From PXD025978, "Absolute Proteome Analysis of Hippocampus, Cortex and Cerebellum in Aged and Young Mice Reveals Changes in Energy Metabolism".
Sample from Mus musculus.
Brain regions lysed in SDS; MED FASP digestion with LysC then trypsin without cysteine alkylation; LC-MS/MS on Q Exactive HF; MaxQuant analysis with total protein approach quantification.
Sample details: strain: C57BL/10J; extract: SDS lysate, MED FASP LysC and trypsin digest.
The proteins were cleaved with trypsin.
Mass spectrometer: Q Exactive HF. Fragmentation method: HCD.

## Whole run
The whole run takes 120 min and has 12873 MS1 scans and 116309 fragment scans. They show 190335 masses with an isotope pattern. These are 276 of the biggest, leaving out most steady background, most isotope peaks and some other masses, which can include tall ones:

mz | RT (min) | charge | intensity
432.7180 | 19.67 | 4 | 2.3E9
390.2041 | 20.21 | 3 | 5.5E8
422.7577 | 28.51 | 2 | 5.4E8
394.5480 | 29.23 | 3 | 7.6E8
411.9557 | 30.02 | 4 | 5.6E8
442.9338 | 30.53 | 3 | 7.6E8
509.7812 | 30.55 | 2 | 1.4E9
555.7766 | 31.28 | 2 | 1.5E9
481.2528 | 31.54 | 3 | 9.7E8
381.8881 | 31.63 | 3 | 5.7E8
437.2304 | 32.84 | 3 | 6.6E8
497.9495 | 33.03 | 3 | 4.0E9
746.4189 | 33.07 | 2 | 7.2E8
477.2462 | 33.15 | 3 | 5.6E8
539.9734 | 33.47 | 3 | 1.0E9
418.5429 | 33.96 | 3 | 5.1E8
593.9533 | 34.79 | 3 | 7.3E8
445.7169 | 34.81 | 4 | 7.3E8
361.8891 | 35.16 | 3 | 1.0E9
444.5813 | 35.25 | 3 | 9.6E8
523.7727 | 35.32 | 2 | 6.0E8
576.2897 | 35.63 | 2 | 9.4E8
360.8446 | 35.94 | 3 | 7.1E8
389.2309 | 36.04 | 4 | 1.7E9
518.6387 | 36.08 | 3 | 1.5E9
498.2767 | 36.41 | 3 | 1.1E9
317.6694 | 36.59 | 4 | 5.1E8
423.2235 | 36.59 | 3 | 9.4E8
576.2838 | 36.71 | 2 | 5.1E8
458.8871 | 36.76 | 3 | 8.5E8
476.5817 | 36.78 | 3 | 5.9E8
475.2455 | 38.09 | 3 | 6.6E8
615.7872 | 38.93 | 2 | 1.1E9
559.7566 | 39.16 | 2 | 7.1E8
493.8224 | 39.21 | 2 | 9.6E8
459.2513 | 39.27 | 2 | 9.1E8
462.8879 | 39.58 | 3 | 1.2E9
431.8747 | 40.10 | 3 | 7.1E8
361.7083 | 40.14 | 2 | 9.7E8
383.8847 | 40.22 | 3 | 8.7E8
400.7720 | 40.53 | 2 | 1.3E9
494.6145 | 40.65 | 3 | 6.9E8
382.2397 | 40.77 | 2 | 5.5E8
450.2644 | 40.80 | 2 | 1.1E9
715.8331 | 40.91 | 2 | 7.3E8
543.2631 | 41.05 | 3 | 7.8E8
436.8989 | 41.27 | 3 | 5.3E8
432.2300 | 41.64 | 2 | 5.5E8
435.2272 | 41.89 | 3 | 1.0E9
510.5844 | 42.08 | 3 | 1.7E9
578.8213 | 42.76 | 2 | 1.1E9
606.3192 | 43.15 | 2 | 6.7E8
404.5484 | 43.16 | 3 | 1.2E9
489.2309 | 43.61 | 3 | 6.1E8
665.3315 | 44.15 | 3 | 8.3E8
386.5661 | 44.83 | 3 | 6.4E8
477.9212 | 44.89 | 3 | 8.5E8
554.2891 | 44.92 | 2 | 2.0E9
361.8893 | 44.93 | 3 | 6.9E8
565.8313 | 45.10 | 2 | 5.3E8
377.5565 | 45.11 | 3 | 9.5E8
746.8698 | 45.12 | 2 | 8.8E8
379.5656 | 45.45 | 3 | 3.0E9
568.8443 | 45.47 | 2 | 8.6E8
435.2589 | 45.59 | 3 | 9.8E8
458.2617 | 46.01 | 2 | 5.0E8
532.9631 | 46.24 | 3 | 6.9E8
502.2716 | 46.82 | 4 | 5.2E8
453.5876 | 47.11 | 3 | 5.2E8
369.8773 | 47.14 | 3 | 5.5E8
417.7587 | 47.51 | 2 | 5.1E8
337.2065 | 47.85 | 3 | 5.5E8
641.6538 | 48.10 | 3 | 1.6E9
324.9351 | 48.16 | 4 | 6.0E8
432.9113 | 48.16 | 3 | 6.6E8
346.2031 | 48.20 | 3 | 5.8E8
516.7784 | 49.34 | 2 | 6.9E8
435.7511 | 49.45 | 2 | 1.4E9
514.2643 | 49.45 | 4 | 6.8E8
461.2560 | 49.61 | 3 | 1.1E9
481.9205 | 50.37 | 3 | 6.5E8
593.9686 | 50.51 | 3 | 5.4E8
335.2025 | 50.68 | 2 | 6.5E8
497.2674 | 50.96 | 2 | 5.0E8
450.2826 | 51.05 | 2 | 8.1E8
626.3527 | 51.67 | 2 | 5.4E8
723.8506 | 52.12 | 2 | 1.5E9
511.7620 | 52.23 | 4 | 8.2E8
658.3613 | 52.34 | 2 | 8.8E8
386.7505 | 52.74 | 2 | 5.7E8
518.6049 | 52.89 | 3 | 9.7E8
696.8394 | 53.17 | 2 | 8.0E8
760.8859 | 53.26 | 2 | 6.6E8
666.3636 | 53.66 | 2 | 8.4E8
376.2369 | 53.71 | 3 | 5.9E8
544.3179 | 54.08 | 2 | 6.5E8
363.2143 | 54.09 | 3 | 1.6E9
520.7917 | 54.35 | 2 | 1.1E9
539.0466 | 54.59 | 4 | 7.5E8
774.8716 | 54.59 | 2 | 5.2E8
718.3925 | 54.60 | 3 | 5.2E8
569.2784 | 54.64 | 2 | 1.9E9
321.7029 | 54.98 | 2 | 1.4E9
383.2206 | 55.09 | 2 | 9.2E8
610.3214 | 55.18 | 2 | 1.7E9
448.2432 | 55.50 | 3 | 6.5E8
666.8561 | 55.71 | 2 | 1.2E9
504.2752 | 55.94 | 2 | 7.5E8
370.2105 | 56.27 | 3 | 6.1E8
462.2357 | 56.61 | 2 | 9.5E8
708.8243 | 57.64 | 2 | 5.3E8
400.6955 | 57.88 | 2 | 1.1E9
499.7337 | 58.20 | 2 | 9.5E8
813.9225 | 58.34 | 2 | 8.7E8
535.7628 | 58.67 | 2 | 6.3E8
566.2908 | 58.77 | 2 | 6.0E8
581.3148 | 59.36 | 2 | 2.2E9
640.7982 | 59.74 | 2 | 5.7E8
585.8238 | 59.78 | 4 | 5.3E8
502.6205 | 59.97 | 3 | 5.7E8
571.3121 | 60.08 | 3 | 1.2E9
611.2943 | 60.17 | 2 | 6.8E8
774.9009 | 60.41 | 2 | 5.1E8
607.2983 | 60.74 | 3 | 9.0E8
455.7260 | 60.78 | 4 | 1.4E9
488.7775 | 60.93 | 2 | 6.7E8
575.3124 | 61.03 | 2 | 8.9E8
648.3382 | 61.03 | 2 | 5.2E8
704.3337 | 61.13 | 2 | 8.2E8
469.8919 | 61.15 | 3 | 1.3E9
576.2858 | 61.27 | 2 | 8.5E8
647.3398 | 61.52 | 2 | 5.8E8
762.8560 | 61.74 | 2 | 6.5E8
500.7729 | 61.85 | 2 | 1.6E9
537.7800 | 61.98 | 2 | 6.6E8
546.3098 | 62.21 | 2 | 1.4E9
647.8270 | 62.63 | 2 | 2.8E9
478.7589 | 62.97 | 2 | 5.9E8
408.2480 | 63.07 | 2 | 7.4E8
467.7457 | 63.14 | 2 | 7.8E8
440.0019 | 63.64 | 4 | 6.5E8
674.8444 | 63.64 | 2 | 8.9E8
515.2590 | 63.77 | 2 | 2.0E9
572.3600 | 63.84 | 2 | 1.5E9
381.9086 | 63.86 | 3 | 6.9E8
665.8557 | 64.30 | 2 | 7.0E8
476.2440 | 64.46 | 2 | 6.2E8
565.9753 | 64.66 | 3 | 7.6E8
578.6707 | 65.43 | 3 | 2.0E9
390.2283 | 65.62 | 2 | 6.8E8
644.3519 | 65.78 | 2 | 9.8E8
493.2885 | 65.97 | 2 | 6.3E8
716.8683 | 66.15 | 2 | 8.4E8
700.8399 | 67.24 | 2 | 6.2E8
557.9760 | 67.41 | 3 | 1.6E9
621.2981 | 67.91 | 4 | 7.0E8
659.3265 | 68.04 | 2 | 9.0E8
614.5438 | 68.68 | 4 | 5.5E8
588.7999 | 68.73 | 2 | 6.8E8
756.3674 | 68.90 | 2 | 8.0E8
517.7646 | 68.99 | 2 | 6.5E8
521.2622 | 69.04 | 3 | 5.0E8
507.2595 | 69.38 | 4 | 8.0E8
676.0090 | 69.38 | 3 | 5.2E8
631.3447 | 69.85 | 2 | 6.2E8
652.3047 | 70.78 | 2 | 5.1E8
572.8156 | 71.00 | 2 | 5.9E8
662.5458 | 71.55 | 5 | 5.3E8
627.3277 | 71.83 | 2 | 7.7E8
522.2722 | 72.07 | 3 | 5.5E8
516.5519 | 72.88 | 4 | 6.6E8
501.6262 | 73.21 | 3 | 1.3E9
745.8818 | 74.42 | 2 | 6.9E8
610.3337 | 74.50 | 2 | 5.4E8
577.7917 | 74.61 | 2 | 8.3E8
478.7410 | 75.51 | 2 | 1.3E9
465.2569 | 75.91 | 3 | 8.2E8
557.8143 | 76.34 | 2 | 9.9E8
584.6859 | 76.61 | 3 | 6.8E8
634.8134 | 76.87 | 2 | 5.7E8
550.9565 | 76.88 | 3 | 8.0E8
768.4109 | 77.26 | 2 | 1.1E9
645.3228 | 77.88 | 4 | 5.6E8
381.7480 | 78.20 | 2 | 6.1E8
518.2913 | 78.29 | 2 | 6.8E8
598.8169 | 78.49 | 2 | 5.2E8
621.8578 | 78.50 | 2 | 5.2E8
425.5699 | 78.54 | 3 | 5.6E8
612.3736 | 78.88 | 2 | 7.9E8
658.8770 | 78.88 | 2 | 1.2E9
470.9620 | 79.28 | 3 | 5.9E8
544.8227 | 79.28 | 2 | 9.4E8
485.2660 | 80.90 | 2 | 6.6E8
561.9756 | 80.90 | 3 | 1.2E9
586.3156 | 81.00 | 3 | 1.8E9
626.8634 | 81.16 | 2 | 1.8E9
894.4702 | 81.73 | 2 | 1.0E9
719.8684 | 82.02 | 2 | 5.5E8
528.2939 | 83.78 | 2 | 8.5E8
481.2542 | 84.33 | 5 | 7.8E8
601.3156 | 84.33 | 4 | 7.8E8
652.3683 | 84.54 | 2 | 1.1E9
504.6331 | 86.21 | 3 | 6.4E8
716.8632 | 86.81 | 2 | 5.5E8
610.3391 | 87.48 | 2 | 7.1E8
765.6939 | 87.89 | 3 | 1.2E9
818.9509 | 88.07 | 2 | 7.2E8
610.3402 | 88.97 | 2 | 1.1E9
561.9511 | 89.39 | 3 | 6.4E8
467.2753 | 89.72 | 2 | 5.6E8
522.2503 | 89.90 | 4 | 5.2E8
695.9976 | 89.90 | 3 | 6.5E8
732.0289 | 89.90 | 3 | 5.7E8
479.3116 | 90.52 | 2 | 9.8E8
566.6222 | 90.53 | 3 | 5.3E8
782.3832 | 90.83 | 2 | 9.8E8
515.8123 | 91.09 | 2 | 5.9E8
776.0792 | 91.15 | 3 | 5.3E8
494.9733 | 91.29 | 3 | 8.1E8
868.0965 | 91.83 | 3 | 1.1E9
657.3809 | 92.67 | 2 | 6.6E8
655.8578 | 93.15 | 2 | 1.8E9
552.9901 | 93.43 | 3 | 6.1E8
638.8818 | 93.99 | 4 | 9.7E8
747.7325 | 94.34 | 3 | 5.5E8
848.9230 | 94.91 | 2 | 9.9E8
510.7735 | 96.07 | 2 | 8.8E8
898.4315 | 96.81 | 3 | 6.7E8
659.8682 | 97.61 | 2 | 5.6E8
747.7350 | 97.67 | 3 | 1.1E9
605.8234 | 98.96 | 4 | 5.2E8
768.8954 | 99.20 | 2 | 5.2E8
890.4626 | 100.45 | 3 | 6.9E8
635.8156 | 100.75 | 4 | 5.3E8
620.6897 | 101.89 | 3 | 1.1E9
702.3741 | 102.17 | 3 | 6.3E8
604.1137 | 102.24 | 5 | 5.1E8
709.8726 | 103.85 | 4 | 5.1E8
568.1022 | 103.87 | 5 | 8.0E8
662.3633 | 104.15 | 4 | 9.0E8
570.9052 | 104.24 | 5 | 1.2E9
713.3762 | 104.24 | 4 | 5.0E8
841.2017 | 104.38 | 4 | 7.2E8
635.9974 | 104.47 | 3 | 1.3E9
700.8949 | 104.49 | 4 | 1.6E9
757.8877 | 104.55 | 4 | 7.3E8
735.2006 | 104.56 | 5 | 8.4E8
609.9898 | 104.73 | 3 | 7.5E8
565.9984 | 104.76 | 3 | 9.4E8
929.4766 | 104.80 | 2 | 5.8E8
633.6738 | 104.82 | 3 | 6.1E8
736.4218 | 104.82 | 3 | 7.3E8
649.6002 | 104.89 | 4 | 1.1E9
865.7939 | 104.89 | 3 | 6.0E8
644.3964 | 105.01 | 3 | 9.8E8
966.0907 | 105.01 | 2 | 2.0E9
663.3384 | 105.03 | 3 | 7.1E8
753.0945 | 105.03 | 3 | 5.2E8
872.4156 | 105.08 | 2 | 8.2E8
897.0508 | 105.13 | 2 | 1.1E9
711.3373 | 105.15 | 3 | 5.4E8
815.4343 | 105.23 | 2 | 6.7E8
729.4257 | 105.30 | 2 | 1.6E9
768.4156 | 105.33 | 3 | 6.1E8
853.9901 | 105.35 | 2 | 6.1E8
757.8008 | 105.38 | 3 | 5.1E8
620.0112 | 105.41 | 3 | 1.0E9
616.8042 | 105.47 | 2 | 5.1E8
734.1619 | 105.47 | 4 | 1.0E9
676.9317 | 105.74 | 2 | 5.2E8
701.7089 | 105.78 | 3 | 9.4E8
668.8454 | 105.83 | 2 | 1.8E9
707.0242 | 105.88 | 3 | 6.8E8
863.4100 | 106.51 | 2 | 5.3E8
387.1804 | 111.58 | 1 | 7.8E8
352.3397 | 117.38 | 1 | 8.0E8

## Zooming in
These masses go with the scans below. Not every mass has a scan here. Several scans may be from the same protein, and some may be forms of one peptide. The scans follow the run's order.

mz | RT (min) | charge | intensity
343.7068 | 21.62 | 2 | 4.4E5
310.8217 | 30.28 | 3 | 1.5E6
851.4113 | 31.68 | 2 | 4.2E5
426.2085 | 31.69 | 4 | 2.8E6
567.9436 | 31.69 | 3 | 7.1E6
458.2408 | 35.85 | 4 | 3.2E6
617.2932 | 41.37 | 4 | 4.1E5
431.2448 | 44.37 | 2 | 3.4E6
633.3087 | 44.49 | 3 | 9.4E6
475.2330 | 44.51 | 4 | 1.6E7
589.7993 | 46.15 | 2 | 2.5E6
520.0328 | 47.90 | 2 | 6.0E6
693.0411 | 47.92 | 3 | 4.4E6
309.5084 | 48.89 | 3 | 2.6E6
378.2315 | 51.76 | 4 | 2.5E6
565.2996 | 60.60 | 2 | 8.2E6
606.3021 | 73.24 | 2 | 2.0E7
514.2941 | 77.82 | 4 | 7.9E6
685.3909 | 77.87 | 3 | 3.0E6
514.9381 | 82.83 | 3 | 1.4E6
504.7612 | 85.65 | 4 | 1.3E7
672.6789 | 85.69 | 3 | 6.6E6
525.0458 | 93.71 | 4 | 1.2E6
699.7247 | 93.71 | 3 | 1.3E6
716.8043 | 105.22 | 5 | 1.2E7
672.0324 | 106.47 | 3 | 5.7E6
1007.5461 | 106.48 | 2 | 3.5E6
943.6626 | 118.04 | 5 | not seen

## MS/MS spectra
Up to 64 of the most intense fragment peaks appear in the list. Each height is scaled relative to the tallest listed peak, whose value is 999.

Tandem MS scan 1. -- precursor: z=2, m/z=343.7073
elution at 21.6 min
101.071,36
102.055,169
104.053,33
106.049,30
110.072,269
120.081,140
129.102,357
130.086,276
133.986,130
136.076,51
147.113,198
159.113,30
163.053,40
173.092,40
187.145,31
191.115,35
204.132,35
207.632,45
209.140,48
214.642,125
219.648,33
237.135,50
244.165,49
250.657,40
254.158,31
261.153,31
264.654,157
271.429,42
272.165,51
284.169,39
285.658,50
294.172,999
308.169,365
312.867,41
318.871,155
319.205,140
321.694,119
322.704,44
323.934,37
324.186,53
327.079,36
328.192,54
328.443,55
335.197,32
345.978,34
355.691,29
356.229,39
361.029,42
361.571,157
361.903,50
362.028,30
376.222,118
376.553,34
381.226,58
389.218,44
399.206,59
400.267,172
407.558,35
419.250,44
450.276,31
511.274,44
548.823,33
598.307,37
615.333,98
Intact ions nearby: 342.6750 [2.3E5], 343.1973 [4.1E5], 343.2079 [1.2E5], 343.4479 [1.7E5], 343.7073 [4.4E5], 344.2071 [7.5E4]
Interpretation: unidentified

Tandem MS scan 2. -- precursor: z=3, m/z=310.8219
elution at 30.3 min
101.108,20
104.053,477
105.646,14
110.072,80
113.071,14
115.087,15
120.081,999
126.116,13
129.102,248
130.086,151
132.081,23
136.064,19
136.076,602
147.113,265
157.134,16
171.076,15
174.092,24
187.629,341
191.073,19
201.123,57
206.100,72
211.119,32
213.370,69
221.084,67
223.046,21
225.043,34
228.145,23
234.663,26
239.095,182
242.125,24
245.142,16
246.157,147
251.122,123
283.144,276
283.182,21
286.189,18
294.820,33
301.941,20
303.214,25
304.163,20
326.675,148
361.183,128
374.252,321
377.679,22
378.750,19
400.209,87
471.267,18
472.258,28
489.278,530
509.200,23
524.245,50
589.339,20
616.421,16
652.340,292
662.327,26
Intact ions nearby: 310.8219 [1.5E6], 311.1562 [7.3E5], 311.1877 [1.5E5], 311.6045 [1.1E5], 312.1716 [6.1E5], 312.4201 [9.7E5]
Interpretation: MFYDARK
Chance of being right: 99%
From: ER membrane protein complex subunit 1 (Emc1, Q8C7X2)
Peak annotations: 101.108 -> immonium K; 104.053 -> immonium M; 120.081 -> immonium F; 129.102 -> y1-H2O; 130.086 -> y1-NH3; 136.076 -> immonium Y; 147.113 -> y1; 187.629 -> y3++; 228.145 -> internal-AR; 245.142 -> y4++; 251.122 -> a2; 286.189 -> y2-NH3; 303.214 -> y2; 326.675 -> y5++; 374.252 -> y3; 400.209 -> y6++; 471.267 -> y4-H2O; 489.278 -> y4; 652.340 -> y5

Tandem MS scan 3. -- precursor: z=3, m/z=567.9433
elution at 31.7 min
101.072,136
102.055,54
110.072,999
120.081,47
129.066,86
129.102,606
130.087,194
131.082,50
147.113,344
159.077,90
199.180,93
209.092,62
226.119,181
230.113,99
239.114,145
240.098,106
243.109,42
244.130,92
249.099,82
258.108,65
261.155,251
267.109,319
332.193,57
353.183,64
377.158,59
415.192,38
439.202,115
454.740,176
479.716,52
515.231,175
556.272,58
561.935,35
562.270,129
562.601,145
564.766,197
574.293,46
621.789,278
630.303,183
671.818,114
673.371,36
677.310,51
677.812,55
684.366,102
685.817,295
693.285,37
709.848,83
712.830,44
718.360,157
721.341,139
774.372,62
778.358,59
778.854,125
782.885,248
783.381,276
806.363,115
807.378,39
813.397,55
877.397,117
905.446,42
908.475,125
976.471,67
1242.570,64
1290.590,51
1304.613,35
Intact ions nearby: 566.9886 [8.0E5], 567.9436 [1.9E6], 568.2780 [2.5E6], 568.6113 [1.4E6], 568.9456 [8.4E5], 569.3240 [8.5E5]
Interpretation: HEQMFREAVNQANK
Chance of being right: 99%
From: Glutamate receptor ionotropic, NMDA 1 (Grin1, P35438)
Peak annotations: 101.072 -> immonium Q; 102.055 -> immonium E; 110.072 -> immonium H; 120.081 -> immonium F; 129.102 -> y1-H2O; 130.087 -> y1-NH3; 131.082 -> y2++; 147.113 -> y1; 230.113 -> internal-EQ-CO; 239.114 -> a2; 240.098 -> internal-EQ-H2O; 243.109 -> internal-NQ; 244.130 -> y2-NH3; 249.099 -> b2-H2O; 258.108 -> internal-EQ; 261.155 -> y2; 267.109 -> b2; 332.193 -> y3; 377.158 -> b3-H2O; 415.192 -> b6++; 479.716 -> b7++; 515.231 -> b8++; 561.935 -> parent-H2O+++; 562.270 -> parent-NH3+++; 562.601 -> parent-NH3+++ isotope; 564.766 -> b9++; 574.293 -> y5; 621.789 -> b10++; 677.310 -> b11-NH3++; 677.812 -> b11-NH3++ isotope; 685.817 -> b11++; 709.848 -> y12-NH3++; 712.830 -> b12-NH3++; 718.360 -> y12++; 721.341 -> b12++; 774.372 -> y13-NH3++; 778.358 -> b13++; 782.885 -> y13++; 783.381 -> y13++ isotope; 1242.570 -> b10

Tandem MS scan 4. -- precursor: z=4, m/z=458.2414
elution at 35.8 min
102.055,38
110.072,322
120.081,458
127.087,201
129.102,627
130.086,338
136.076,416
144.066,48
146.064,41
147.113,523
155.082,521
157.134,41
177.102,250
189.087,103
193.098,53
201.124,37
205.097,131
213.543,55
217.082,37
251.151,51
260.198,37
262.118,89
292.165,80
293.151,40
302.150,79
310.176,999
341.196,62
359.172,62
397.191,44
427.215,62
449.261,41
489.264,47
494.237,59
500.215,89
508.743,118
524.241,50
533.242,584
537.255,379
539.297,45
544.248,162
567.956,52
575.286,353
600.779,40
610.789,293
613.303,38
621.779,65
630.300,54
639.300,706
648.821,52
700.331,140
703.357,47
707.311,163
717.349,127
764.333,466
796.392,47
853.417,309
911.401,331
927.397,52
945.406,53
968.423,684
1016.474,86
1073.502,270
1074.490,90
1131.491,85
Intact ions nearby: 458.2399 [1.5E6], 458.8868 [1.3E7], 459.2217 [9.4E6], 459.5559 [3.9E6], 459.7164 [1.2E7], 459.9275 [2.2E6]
Interpretation: GRRYTLTEGDFHHLK
Chance of being right: 90%
From: Voltage-dependent calcium channel beta subunit-associated regulatory protein (Cbarp, Q66L44)
Peak annotations: 102.055 -> immonium E; 110.072 -> immonium H; 120.081 -> immonium F; 129.102 -> y1-H2O; 130.086 -> y1-NH3; 136.076 -> immonium Y; 147.113 -> y1; 260.198 -> y2; 341.196 -> y5++; 427.215 -> y7++; 489.264 -> b8++; 575.286 -> b10++; 648.821 -> b11++; 717.349 -> b12++

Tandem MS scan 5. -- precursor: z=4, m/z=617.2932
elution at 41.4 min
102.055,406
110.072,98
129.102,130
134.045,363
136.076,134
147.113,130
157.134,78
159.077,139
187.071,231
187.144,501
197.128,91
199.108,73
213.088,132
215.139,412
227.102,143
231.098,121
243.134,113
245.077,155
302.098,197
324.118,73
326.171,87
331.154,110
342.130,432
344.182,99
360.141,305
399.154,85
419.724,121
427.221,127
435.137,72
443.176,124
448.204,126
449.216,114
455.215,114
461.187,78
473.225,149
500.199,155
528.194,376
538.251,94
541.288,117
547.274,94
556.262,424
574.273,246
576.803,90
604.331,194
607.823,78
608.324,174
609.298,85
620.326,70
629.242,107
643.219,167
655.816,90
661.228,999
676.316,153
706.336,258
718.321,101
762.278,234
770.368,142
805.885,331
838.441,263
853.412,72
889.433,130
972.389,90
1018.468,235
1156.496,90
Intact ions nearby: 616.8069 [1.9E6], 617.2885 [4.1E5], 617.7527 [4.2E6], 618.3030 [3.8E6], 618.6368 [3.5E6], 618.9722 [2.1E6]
Interpretation: IATIHECDSGEASAAATPHPATTSK
Chance of being right: 85%
Could also be: ITAIHECDSGEASAAATPHPATTSK (prob. 5%)
Two adjacent residues could be the other way round.
From: Voltage-dependent calcium channel beta subunit-associated regulatory protein (Cbarp, Q66L44)
Peak annotations (first sequence): 102.055 -> immonium E; 110.072 -> immonium H; 129.102 -> y1-H2O; 147.113 -> y1; 157.134 -> a2; 419.724 -> y8++; 541.288 -> y11++; 576.803 -> y12++; 604.331 -> y6; 620.326 -> y13++; 838.441 -> y8; 1156.496 -> b11

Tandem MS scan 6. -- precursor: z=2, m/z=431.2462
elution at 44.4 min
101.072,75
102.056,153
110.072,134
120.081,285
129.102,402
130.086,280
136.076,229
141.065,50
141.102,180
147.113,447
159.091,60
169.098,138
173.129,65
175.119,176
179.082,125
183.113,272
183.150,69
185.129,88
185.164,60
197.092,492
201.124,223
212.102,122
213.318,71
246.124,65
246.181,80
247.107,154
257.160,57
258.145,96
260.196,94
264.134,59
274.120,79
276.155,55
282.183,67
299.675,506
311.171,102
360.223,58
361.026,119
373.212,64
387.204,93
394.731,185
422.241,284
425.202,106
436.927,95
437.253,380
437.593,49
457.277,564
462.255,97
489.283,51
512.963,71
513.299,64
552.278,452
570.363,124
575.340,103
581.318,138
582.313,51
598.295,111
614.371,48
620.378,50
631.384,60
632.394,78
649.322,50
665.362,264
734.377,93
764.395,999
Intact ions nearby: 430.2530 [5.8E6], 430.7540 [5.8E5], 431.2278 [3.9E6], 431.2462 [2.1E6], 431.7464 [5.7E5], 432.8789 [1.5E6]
Interpretation: QYLPNVK
Chance of being right: 99%
From: ER membrane protein complex subunit 1 (Emc1, Q8C7X2)
Peak annotations: 101.072 -> a1; 129.102 -> y1-H2O; 130.086 -> y1-NH3; 136.076 -> immonium Y; 147.113 -> y1; 246.181 -> y2; 264.134 -> a2; 274.120 -> b2-H2O; 311.171 -> internal-PNV; 360.223 -> y3; 387.204 -> b3-H2O; 422.241 -> parent-H2O++; 457.277 -> y4; 570.363 -> y5; 598.295 -> b5-H2O

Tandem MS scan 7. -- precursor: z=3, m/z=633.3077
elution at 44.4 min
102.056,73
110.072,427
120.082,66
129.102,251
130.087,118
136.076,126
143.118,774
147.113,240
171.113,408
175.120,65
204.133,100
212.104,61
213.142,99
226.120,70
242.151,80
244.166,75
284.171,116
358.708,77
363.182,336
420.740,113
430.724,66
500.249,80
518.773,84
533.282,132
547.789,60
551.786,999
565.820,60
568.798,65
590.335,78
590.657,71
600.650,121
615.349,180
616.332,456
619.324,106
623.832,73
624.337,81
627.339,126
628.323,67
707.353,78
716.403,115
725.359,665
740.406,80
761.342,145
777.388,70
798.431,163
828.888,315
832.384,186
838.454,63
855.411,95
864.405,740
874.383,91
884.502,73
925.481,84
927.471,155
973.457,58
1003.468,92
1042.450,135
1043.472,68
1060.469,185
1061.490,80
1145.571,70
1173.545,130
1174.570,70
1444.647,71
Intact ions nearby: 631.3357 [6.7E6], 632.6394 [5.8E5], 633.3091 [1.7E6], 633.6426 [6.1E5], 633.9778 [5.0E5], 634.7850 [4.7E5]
Interpretation: GLACEERDVSLPQSEHK
Chance of being right: 99%
From: Ganglioside-induced differentiation-associated protein 1-like 1 (Gdap1l1, Q8VE33)
Peak annotations: 102.056 -> immonium E; 110.072 -> immonium H; 129.102 -> y1-H2O; 130.087 -> y1-NH3; 143.118 -> a2; 147.113 -> y1; 171.113 -> b2; 226.120 -> internal-PQ; 242.151 -> b3; 284.171 -> y2; 363.182 -> y6++; 500.249 -> y4; 707.353 -> y6-H2O; 725.359 -> y6; 777.388 -> y13++; 828.888 -> y14++; 838.454 -> y7; 855.411 -> y15-H2O++; 864.405 -> y15++; 874.383 -> b8; 925.481 -> y8; 973.457 -> b9; 1042.450 -> b10-H2O; 1060.469 -> b10; 1145.571 -> a11; 1173.545 -> b11

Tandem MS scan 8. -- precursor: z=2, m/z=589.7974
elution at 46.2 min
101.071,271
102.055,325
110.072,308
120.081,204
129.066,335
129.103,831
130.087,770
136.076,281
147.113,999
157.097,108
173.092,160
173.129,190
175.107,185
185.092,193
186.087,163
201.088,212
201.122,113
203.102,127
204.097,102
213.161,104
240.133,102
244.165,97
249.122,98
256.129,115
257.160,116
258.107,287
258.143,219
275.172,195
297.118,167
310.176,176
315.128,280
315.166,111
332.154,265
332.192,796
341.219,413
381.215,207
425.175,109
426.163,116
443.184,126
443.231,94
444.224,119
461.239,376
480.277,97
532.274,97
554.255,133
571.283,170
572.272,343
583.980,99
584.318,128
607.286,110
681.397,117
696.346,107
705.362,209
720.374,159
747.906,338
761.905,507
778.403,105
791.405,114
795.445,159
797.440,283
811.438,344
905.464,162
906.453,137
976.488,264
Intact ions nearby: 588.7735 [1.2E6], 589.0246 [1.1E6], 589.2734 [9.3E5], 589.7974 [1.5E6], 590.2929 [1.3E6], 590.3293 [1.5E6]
Interpretation: TTANAIYCPPK
Chance of being right: 99%
From: 26S proteasome non-ATPase regulatory subunit 11 (Psmd11, Q8BG32)
Peak annotations: 129.103 -> y1-H2O; 130.087 -> y1-NH3; 136.076 -> immonium Y; 147.113 -> y1; 175.107 -> a2; 185.092 -> b2-H2O; 203.102 -> b2; 244.165 -> y2; 256.129 -> b3-H2O; 341.219 -> y3; 444.224 -> y4; 607.286 -> y5; 720.374 -> y6; 791.405 -> y7; 905.464 -> y8; 976.488 -> y9

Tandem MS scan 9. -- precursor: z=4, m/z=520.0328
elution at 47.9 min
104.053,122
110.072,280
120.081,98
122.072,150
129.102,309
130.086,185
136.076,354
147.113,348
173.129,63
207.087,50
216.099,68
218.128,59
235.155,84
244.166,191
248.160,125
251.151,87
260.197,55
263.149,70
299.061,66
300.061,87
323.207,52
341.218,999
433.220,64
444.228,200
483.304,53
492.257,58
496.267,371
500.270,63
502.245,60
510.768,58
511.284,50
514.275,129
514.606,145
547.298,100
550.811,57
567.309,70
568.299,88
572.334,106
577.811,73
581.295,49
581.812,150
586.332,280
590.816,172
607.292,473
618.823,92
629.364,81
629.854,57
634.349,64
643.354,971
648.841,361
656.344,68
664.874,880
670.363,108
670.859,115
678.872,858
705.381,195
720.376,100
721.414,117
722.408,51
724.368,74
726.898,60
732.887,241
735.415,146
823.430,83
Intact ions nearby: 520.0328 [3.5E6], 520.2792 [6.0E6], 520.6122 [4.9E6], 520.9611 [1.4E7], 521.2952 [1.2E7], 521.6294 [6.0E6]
Interpretation: ARAALTSARTTANAIYCPPK isolated at M+1
Chance of being right: 99%
From: 26S proteasome non-ATPase regulatory subunit 11 (Psmd11, Q8BG32)
Peak annotations: 129.102 -> y1-H2O; 130.086 -> y1-NH3; 136.076 -> immonium Y; 147.113 -> y1; 244.166 -> y2; 323.207 -> y3-H2O; 341.218 -> y3; 444.228 -> y4; 483.304 -> b5; 550.811 -> b11++; 586.332 -> b12++; 607.292 -> y5; 634.349 -> b13-H2O++; 643.354 -> b13++; 670.363 -> b14-NH3++; 670.859 -> b14-NH3++ isotope; 678.872 -> b14++; 720.376 -> y6; 726.898 -> b15-NH3++; 735.415 -> b15++

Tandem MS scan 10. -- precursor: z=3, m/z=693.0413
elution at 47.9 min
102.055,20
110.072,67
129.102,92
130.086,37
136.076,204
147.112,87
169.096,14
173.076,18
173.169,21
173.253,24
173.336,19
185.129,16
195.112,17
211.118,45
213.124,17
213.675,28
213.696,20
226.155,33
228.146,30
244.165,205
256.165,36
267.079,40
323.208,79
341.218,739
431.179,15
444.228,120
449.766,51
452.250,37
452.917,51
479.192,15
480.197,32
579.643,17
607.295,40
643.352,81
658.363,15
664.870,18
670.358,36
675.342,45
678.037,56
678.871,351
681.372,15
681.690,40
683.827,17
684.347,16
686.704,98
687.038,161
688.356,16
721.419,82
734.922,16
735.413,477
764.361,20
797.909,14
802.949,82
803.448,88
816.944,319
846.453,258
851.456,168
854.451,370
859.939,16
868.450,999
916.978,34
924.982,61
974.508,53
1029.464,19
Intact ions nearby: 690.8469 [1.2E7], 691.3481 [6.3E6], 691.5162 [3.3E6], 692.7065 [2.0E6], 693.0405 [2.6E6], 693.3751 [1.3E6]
Interpretation: ARAALTSARTTANAIYCPPK isolated at M+1
Chance of being right: 90%
From: 26S proteasome non-ATPase regulatory subunit 11 (Psmd11, Q8BG32)
Peak annotations: 129.102 -> y1-H2O; 130.086 -> y1-NH3; 136.076 -> immonium Y; 147.112 -> y1; 185.129 -> internal-AL; 195.112 -> internal-PP; 211.118 -> b2-NH3; 226.155 -> y2-H2O; 228.146 -> b2; 244.165 -> y2; 256.165 -> internal-AAL; 267.079 -> internal-YC; 323.208 -> y3-H2O; 341.218 -> y3; 444.228 -> y4; 449.766 -> b9++; 607.295 -> y5; 643.352 -> b13++; 670.358 -> b14-NH3++; 678.871 -> b14++; 686.704 -> parent-H2O+++; 687.038 -> parent-H2O+++ isotope; 735.413 -> b15++; 816.944 -> b16++; 859.939 -> b17-NH3++; 868.450 -> b17++; 916.978 -> b18++; 924.982 -> y18++

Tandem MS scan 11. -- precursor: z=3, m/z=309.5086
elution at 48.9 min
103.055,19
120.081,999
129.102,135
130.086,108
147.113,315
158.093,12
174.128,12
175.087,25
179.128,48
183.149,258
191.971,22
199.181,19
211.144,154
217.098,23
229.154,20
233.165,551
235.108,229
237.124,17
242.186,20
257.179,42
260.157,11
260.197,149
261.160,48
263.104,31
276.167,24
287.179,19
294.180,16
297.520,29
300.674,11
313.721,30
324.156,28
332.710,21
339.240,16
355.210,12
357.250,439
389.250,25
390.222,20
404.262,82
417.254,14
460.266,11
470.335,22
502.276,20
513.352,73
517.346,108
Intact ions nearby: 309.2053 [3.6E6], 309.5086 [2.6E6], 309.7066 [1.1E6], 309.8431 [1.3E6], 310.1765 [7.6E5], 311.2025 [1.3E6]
Interpretation: FDFITRK
Chance of being right: 98%
From: Zinc finger FYVE domain-containing protein 21 (Zfyve21, Q8VCM3)
Peak annotations: 120.081 -> immonium F; 129.102 -> y1-H2O; 130.086 -> y1-NH3; 147.113 -> y1; 233.165 -> internal-FI-CO; 235.108 -> a2; 261.160 -> internal-FI; 263.104 -> b2; 332.710 -> y5++; 390.222 -> y6++; 404.262 -> y3; 517.346 -> y4

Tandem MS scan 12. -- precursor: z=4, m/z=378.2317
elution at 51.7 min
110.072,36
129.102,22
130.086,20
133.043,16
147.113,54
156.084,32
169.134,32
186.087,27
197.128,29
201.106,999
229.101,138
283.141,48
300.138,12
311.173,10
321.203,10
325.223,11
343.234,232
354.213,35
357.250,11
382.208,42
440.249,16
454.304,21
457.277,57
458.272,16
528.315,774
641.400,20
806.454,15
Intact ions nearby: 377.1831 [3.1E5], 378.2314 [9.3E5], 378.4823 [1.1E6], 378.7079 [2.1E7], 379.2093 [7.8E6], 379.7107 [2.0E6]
Interpretation: NARLTHLHLPPLK
Chance of being right: 99%
From: Voltage-dependent calcium channel beta subunit-associated regulatory protein (Cbarp, Q66L44)
Peak annotations: 110.072 -> immonium H; 129.102 -> y1-H2O; 130.086 -> y1-NH3; 147.113 -> y1; 186.087 -> b2; 357.250 -> y3; 454.304 -> y4; 528.315 -> y9++; 806.454 -> b7

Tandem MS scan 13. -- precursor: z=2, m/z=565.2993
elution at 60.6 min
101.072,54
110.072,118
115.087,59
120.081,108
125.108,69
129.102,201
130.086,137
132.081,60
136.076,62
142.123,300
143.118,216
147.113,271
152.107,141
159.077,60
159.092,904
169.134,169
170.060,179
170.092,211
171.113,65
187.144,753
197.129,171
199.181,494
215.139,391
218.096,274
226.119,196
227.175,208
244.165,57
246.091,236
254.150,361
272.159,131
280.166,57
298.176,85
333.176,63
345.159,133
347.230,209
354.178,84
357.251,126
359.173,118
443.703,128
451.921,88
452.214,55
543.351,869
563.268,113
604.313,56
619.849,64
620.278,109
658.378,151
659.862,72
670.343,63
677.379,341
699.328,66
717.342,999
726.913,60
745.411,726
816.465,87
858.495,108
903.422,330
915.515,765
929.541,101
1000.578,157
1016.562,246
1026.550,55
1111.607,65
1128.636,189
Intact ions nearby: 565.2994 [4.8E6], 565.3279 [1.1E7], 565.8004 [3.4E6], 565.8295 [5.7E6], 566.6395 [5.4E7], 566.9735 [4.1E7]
Interpretation: IIWPGGETEK
Chance of being right: 99%
From: Glutamate receptor ionotropic, NMDA 1 (Grin1, P35438)
Peak annotations: 129.102 -> y1-H2O; 130.086 -> y1-NH3; 147.113 -> y1; 159.092 -> immonium W; 199.181 -> a2; 227.175 -> b2; 359.173 -> y7++; 443.703 -> y8-NH3++; 452.214 -> y8++; 563.268 -> y5; 699.328 -> y7-H2O; 717.342 -> y7; 903.422 -> y8

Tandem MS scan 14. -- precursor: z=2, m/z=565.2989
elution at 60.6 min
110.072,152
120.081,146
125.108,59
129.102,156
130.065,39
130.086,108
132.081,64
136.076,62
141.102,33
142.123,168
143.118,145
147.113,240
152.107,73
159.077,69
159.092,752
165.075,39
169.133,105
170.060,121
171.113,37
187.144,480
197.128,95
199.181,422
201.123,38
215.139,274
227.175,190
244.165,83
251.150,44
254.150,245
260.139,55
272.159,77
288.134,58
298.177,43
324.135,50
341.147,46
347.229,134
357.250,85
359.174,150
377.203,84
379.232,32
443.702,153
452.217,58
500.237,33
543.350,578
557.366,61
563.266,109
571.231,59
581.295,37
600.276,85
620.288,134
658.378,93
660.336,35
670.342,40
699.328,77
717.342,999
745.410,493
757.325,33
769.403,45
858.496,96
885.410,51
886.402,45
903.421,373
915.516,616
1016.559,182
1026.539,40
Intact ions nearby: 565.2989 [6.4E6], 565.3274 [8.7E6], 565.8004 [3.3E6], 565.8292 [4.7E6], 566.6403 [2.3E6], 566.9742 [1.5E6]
Same precursor as scan 13 and at about the same time. Shared peaks include scan 13's b2, y1, y5, y7, y7++, y8 and y8++.
Interpretation: IIWPGGETEK
Chance of being right: 99%
From: Glutamate receptor ionotropic, NMDA 1 (Grin1, P35438)
Peak annotations: 129.102 -> y1-H2O; 130.086 -> y1-NH3; 147.113 -> y1; 159.092 -> immonium W; 199.181 -> a2; 227.175 -> b2; 341.147 -> internal-PGGE; 359.174 -> y7++; 377.203 -> y3; 443.702 -> y8-NH3++; 452.217 -> y8++; 563.266 -> y5; 620.288 -> y6; 699.328 -> y7-H2O; 717.342 -> y7; 885.410 -> y8-H2O; 886.402 -> y8-NH3; 903.421 -> y8

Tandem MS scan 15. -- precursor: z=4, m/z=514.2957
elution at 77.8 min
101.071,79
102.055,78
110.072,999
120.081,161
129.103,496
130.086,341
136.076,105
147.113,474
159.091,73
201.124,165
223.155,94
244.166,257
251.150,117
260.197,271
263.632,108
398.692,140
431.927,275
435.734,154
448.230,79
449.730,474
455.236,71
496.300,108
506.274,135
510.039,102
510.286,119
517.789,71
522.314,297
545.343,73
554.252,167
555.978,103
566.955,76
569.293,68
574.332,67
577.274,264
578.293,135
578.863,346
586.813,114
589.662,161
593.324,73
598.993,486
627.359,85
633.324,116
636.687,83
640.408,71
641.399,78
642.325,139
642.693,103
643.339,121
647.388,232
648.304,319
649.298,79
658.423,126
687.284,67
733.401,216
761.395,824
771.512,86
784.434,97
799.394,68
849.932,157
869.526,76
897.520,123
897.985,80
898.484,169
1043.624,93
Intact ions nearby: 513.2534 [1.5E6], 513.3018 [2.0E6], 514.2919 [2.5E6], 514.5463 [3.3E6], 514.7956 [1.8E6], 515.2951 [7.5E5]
Interpretation: RYQEALHLGSQLLRELK
Chance of being right: 99%
From: 26S proteasome non-ATPase regulatory subunit 11 (Psmd11, Q8BG32)
Peak annotations: 101.071 -> immonium Q; 102.055 -> immonium E; 110.072 -> immonium H; 129.103 -> y1-H2O; 130.086 -> y1-NH3; 136.076 -> immonium Y; 147.113 -> y1; 223.155 -> internal-LH-CO; 251.150 -> internal-LH; 260.197 -> y2; 431.927 -> y11+++; 448.230 -> b3; 449.730 -> b7++; 506.274 -> b8++; 510.039 -> parent-NH3++++; 510.286 -> parent-NH3++++ isotope; 522.314 -> y9++; 545.343 -> y4; 555.978 -> b14+++; 569.293 -> b10-H2O++; 577.274 -> b4; 578.863 -> y10++; 598.993 -> b15+++; 633.324 -> b11-H2O++; 636.687 -> b16+++; 640.408 -> y5-H2O; 641.399 -> y5-NH3; 642.325 -> b11++; 647.388 -> y11++; 648.304 -> b5; 658.423 -> y5; 733.401 -> a6; 761.395 -> b6; 771.512 -> y6; 897.985 -> b15++; 898.484 -> b15++ isotope; 1043.624 -> y9

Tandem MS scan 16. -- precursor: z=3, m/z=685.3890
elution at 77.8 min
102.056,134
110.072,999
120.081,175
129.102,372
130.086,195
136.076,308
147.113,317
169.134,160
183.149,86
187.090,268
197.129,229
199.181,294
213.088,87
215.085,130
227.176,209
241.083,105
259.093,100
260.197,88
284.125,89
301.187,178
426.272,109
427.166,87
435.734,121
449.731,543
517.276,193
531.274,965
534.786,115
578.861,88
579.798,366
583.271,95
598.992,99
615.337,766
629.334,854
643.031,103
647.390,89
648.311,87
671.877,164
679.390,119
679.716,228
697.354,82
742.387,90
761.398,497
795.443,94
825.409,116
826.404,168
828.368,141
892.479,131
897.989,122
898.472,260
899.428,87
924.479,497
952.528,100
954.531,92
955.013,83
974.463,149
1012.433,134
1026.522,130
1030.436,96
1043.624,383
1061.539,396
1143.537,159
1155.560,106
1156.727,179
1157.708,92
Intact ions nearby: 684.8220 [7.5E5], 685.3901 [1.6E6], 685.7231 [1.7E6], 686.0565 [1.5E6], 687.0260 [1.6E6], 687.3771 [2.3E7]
Same neutral mass as scan 15, in a different charge state and at about the same time. Recurring here: that scan's b6, b7++, b15++, y1, y2, y9, y10++ and y11++.
Interpretation: RYQEALHLGSQLLRELK
Chance of being right: 90%
From: 26S proteasome non-ATPase regulatory subunit 11 (Psmd11, Q8BG32)
Peak annotations: 102.056 -> immonium E; 110.072 -> immonium H; 129.102 -> y1-H2O; 130.086 -> y1-NH3; 136.076 -> immonium Y; 147.113 -> y1; 260.197 -> y2; 449.731 -> b7++; 534.786 -> b9++; 578.861 -> y10++; 647.390 -> y11++; 648.311 -> b5; 679.390 -> parent-H2O+++; 679.716 -> parent-NH3+++; 761.398 -> b6; 897.989 -> b15++; 954.531 -> b16++; 1043.624 -> y9; 1156.727 -> y10

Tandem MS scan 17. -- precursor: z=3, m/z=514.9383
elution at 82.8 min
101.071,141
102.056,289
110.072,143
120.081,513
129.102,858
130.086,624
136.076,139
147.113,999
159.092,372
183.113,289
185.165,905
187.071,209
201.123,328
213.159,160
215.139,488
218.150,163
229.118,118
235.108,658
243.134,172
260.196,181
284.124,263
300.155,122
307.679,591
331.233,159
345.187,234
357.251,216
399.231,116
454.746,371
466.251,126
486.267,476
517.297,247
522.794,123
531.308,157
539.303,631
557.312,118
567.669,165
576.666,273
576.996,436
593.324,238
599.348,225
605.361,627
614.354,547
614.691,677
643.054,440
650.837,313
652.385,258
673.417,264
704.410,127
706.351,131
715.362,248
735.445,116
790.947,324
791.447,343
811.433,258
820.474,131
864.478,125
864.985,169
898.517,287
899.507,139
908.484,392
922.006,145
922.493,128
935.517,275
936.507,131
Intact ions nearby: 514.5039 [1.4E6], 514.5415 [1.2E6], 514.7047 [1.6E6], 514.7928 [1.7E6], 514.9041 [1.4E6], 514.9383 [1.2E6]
Interpretation: LEDTWYTRFALK
Chance of being right: 99%
From: Anoctamin-10 (Ano10, Q8BH79)
Peak annotations: 102.056 -> immonium E; 120.081 -> immonium F; 129.102 -> y1-H2O; 130.086 -> y1-NH3; 136.076 -> immonium Y; 147.113 -> y1; 159.092 -> immonium W; 215.139 -> a2; 243.134 -> b2; 260.196 -> y2; 331.233 -> y3; 593.324 -> y9++; 650.837 -> y10++; 706.351 -> y11-H2O++; 715.362 -> y11++; 735.445 -> y6; 898.517 -> y7
Probable co-eluting peptide: VIDFGFARLKPPDNQPLK, 4+, precursor 514.54. Ions: 213.159 -> b2; 357.251 -> y3; 599.348 -> y5; 811.433 -> y7; 908.484 -> y8

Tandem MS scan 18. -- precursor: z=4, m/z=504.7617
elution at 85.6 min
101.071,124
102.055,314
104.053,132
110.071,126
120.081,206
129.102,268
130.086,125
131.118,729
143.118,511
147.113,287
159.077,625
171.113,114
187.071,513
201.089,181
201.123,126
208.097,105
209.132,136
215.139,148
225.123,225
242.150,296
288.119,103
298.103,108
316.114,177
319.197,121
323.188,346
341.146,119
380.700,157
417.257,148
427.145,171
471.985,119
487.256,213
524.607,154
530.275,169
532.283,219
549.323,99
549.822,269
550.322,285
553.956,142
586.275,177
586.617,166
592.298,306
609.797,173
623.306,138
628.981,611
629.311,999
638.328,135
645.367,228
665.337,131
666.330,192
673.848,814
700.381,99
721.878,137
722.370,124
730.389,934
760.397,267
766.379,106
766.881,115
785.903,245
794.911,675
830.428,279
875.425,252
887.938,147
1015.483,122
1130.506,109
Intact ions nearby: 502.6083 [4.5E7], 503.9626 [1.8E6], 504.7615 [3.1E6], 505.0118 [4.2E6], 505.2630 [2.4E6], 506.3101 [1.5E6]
Interpretation: LQDAEIARLMDDLDRNK
Chance of being right: 99%
From: Protein S100-A6 (S100a6, P14069)
Peak annotations: 101.071 -> immonium Q; 102.055 -> immonium E; 104.053 -> immonium M; 129.102 -> y1-H2O; 130.086 -> y1-NH3; 147.113 -> y1; 159.077 -> internal-DA-CO; 187.071 -> internal-DA; 201.089 -> internal-AE; 209.132 -> y3++; 225.123 -> b2-NH3; 242.150 -> b2; 298.103 -> internal-DAE-H2O; 316.114 -> internal-DAE; 323.188 -> y5++; 380.700 -> y6++; 417.257 -> y3; 487.256 -> y12+++; 530.275 -> y13+++; 532.283 -> y4; 553.956 -> y14+++; 592.298 -> y15+++; 638.328 -> y10++; 645.367 -> y5; 665.337 -> y11-NH3++; 673.848 -> y11++; 721.878 -> y12-NH3++; 730.389 -> y12++; 760.397 -> y6; 785.903 -> y13-H2O++; 794.911 -> y13++; 830.428 -> y14++; 875.425 -> y7; 887.938 -> y15++

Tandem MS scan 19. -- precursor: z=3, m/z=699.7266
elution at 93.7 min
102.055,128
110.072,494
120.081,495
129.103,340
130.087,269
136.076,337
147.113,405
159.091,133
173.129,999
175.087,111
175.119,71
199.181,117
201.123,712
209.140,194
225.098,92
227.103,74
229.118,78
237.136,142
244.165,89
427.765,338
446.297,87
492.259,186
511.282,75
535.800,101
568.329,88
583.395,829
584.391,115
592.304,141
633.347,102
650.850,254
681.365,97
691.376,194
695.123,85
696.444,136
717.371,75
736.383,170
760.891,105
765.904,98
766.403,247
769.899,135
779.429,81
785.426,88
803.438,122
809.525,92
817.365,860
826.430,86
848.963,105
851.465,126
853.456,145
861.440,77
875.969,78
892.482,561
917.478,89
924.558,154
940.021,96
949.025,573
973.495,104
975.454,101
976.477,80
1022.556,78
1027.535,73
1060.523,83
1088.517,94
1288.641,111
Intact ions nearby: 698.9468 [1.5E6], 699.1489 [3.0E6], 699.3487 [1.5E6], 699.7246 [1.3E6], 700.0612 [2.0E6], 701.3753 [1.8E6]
Interpretation: SLLSTDREASIDILHSIVK
Chance of being right: 99%
From: 26S proteasome non-ATPase regulatory subunit 11 (Psmd11, Q8BG32)
Peak annotations: 102.055 -> immonium E; 110.072 -> immonium H; 129.103 -> y1-H2O; 130.087 -> y1-NH3; 147.113 -> y1; 173.129 -> a2; 201.123 -> b2; 225.098 -> internal-HS; 229.118 -> internal-ID; 446.297 -> y4; 696.444 -> y6; 809.525 -> y7; 826.430 -> b15++; 848.963 -> y15++; 861.440 -> b16-NH3++; 892.482 -> y16++; 924.558 -> y8; 940.021 -> y17-H2O++; 949.025 -> y17++; 973.495 -> b9; 1060.523 -> b10; 1288.641 -> b12

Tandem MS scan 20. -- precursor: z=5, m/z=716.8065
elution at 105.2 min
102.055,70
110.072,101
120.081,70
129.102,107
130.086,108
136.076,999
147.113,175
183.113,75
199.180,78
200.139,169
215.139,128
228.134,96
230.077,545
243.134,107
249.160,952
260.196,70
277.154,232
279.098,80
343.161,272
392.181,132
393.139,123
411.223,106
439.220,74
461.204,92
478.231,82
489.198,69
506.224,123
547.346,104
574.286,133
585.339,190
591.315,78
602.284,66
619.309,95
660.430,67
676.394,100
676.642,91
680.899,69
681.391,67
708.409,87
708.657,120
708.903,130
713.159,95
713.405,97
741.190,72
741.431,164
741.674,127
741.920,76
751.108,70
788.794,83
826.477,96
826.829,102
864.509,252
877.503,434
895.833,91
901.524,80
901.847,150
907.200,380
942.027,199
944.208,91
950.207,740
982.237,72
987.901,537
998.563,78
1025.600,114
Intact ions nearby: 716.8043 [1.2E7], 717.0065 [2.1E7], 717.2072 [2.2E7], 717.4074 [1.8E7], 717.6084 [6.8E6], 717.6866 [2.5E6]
Interpretation: LYDNLLEQNLIRVIEPFSRVQIEHISSLIK
Chance of being right: 99%
From: 26S proteasome non-ATPase regulatory subunit 11 (Psmd11, Q8BG32)
Peak annotations: 102.055 -> immonium E; 110.072 -> immonium H; 120.081 -> immonium F; 129.102 -> y1-H2O; 130.086 -> y1-NH3; 136.076 -> immonium Y; 147.113 -> y1; 200.139 -> internal-NL-CO; 215.139 -> internal-LE-CO; 228.134 -> internal-NL; 230.077 -> internal-DN; 243.134 -> internal-LE; 249.160 -> a2; 260.196 -> y2; 277.154 -> b2; 279.098 -> internal-YD; 343.161 -> internal-DNL; 392.181 -> b3; 393.139 -> internal-YDN; 461.204 -> internal-EPFS; 478.231 -> a4; 489.198 -> b4-NH3; 506.224 -> b4; 547.346 -> y5; 585.339 -> y15+++; 591.315 -> a5; 602.284 -> b5-NH3; 619.309 -> b5; 660.430 -> y6; 713.405 -> parent-NH3^5; 751.108 -> y19+++; 788.794 -> y20+++; 864.509 -> y22+++; 877.503 -> y15++; 907.200 -> y23+++; 942.027 -> y16++; 950.207 -> y24+++; 987.901 -> y25+++; 998.563 -> y17++; 1025.600 -> y26+++

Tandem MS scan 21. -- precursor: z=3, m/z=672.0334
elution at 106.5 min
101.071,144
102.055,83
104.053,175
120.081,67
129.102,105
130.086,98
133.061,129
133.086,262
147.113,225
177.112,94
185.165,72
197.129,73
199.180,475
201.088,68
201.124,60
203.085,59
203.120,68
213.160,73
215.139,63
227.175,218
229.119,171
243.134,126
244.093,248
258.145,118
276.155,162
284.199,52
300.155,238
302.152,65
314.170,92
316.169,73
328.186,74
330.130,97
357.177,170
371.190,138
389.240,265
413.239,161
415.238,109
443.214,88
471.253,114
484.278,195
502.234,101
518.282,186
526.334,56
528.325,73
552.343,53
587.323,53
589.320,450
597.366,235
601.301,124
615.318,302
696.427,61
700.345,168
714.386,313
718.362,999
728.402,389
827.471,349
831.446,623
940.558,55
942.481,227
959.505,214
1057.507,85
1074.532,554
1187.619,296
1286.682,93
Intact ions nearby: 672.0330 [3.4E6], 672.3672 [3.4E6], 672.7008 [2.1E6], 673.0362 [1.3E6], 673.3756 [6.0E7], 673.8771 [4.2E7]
Interpretation: ILGELAMVLDQIEAELEK
Chance of being right: 99%
From: Ganglioside-induced differentiation-associated protein 1-like 1 (Gdap1l1, Q8VE33)
Peak annotations: 101.071 -> immonium Q; 102.055 -> immonium E; 104.053 -> immonium M; 129.102 -> y1-H2O; 130.086 -> y1-NH3; 147.113 -> y1; 185.165 -> internal-VL-CO; 199.180 -> a2; 201.088 -> internal-EA; 201.124 -> internal-LD-CO; 203.085 -> internal-AM; 213.160 -> internal-VL; 215.139 -> internal-EL-CO; 227.175 -> b2; 229.119 -> internal-LD; 243.134 -> internal-EL; 244.093 -> internal-DQ; 258.145 -> y2-H2O; 276.155 -> y2; 284.199 -> b3; 300.155 -> internal-LGE; 302.152 -> internal-AMV; 314.170 -> internal-ELA; 316.169 -> internal-LAM; 328.186 -> internal-VLD; 330.130 -> internal-EAE; 357.177 -> internal-LDQ; 371.190 -> internal-QIE; 389.240 -> y3; 413.239 -> b4; 415.238 -> internal-LAMV; 443.214 -> internal-IEAE; 471.253 -> y8-H2O++; 518.282 -> y4; 589.320 -> y5; 597.366 -> b6; 700.345 -> y6-H2O; 718.362 -> y6; 728.402 -> b7; 827.471 -> b8; 831.446 -> y7; 940.558 -> b9; 942.481 -> y8-NH3; 959.505 -> y8; 1057.507 -> y9-NH3; 1074.532 -> y9; 1187.619 -> y10; 1286.682 -> y11

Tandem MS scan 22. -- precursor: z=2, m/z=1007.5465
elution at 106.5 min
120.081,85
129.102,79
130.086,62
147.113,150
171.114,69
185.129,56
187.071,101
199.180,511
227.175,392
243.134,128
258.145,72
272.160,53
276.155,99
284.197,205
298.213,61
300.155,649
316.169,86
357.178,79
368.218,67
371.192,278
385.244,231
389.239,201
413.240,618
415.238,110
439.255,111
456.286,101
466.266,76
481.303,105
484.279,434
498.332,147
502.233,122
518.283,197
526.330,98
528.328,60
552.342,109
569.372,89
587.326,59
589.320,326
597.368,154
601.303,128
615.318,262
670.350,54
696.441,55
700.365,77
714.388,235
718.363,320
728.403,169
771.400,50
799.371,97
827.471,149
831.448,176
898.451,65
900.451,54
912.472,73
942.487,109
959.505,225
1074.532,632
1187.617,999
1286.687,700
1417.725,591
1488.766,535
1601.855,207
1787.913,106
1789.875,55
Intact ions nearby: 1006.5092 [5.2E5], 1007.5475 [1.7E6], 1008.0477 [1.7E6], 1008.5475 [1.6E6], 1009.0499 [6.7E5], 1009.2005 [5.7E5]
Same neutral mass as scan 21, in a different charge state and at about the same time. The peaks in common include that scan's y4, y5, y6, y7, y8, y9, y10 and y11.
Interpretation: ILGELAMVLDQIEAELEK
Chance of being right: 99%
From: Ganglioside-induced differentiation-associated protein 1-like 1 (Gdap1l1, Q8VE33)
Peak annotations: 129.102 -> y1-H2O; 130.086 -> y1-NH3; 147.113 -> y1; 171.114 -> internal-LG; 185.129 -> internal-LA; 187.071 -> internal-GE; 199.180 -> a2; 227.175 -> b2; 243.134 -> internal-EL; 258.145 -> y2-H2O; 276.155 -> y2; 284.197 -> b3; 300.155 -> internal-LGE; 316.169 -> internal-LAM; 357.178 -> internal-LDQ; 371.192 -> internal-QIE; 385.244 -> a4; 389.239 -> y3; 413.240 -> b4; 415.238 -> internal-LAMV; 518.283 -> y4; 589.320 -> y5; 597.368 -> b6; 718.363 -> y6; 728.403 -> b7; 827.471 -> b8; 831.448 -> y7; 942.487 -> y8-NH3; 959.505 -> y8; 1074.532 -> y9; 1187.617 -> y10; 1286.687 -> y11; 1417.725 -> y12; 1488.766 -> y13; 1601.855 -> y14; 1787.913 -> y16

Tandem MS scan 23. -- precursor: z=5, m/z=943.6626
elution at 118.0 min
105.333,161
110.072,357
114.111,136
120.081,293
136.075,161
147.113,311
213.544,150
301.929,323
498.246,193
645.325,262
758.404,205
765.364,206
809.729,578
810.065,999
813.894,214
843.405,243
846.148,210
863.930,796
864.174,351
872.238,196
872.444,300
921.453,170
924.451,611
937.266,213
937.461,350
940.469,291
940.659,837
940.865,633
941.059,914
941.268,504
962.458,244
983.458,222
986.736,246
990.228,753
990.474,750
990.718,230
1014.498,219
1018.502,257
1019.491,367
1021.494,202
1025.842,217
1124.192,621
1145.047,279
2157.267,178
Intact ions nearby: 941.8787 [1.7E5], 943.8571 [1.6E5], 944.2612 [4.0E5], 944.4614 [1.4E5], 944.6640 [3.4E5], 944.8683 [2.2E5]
Interpretation: unknown

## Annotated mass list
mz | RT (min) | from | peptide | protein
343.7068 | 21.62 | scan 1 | unknown | -
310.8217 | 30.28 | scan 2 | MFYDARK | Emc1
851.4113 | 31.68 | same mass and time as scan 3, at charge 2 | HEQMFREAVNQANK | Grin1
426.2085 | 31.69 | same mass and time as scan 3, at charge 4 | HEQMFREAVNQANK | Grin1
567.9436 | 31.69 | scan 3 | HEQMFREAVNQANK | Grin1
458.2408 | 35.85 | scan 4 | GRRYTLTEGDFHHLK | Cbarp
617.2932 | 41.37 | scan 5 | IATIHECDSGEASAAATPHPATTSK | Cbarp
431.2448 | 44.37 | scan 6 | QYLPNVK | Emc1
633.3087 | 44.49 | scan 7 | GLACEERDVSLPQSEHK | Gdap1l1
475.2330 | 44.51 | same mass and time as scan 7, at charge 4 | GLACEERDVSLPQSEHK | Gdap1l1
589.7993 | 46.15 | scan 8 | TTANAIYCPPK | Psmd11
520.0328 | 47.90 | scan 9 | ARAALTSARTTANAIYCPPK isolated at M+1 | Psmd11
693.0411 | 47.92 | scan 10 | ARAALTSARTTANAIYCPPK isolated at M+1 | Psmd11
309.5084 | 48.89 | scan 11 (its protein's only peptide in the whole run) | FDFITRK | Zfyve21 (rests on one peptide)
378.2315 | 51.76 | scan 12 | NARLTHLHLPPLK | Cbarp
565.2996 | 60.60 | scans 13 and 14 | IIWPGGETEK | Grin1
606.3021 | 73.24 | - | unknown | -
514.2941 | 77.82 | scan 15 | RYQEALHLGSQLLRELK | Psmd11
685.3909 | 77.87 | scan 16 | RYQEALHLGSQLLRELK | Psmd11
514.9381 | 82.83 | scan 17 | LEDTWYTRFALK | Ano10
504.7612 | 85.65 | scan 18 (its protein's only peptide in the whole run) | LQDAEIARLMDDLDRNK | S100a6 (rests on one peptide)
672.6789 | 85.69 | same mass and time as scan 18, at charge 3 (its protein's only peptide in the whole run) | LQDAEIARLMDDLDRNK | S100a6 (rests on one peptide)
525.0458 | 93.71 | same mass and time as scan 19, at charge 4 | SLLSTDREASIDILHSIVK | Psmd11
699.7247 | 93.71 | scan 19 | SLLSTDREASIDILHSIVK | Psmd11
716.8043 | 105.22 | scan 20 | LYDNLLEQNLIRVIEPFSRVQIEHISSLIK | Psmd11
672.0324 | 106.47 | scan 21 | ILGELAMVLDQIEAELEK | Gdap1l1
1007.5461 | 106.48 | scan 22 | ILGELAMVLDQIEAELEK | Gdap1l1
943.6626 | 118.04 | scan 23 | unknown | -

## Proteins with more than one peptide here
- Scans 2 and 6: 2 peptides of ER membrane protein complex subunit 1 (Emc1, Q8C7X2). These scans cover residues 509-515 and 563-569 of its 997 residues.
- Scans 3, 13 and 14: 2 peptides of Glutamate receptor ionotropic, NMDA 1 (Grin1, P35438). These scans cover residues 38-51 and 379-388 of its 938 residues.
- Scans 4, 5 and 12: 3 peptides of Voltage-dependent calcium channel beta subunit-associated regulatory protein (Cbarp, Q66L44). These scans cover residues 146-198 of its 698 residues.
- Scans 7, 21 and 22: 2 peptides of Ganglioside-induced differentiation-associated protein 1-like 1 (Gdap1l1, Q8VE33). These scans cover residues 72-88 and 233-250 of its 370 residues.
- Scans 8, 9, 10, 15, 16, 19 and 20: 5 peptides of 26S proteasome non-ATPase regulatory subunit 11 (Psmd11, Q8BG32). These scans cover residues 14-32, 142-158, 186-205 and 326-355 of its 422 residues.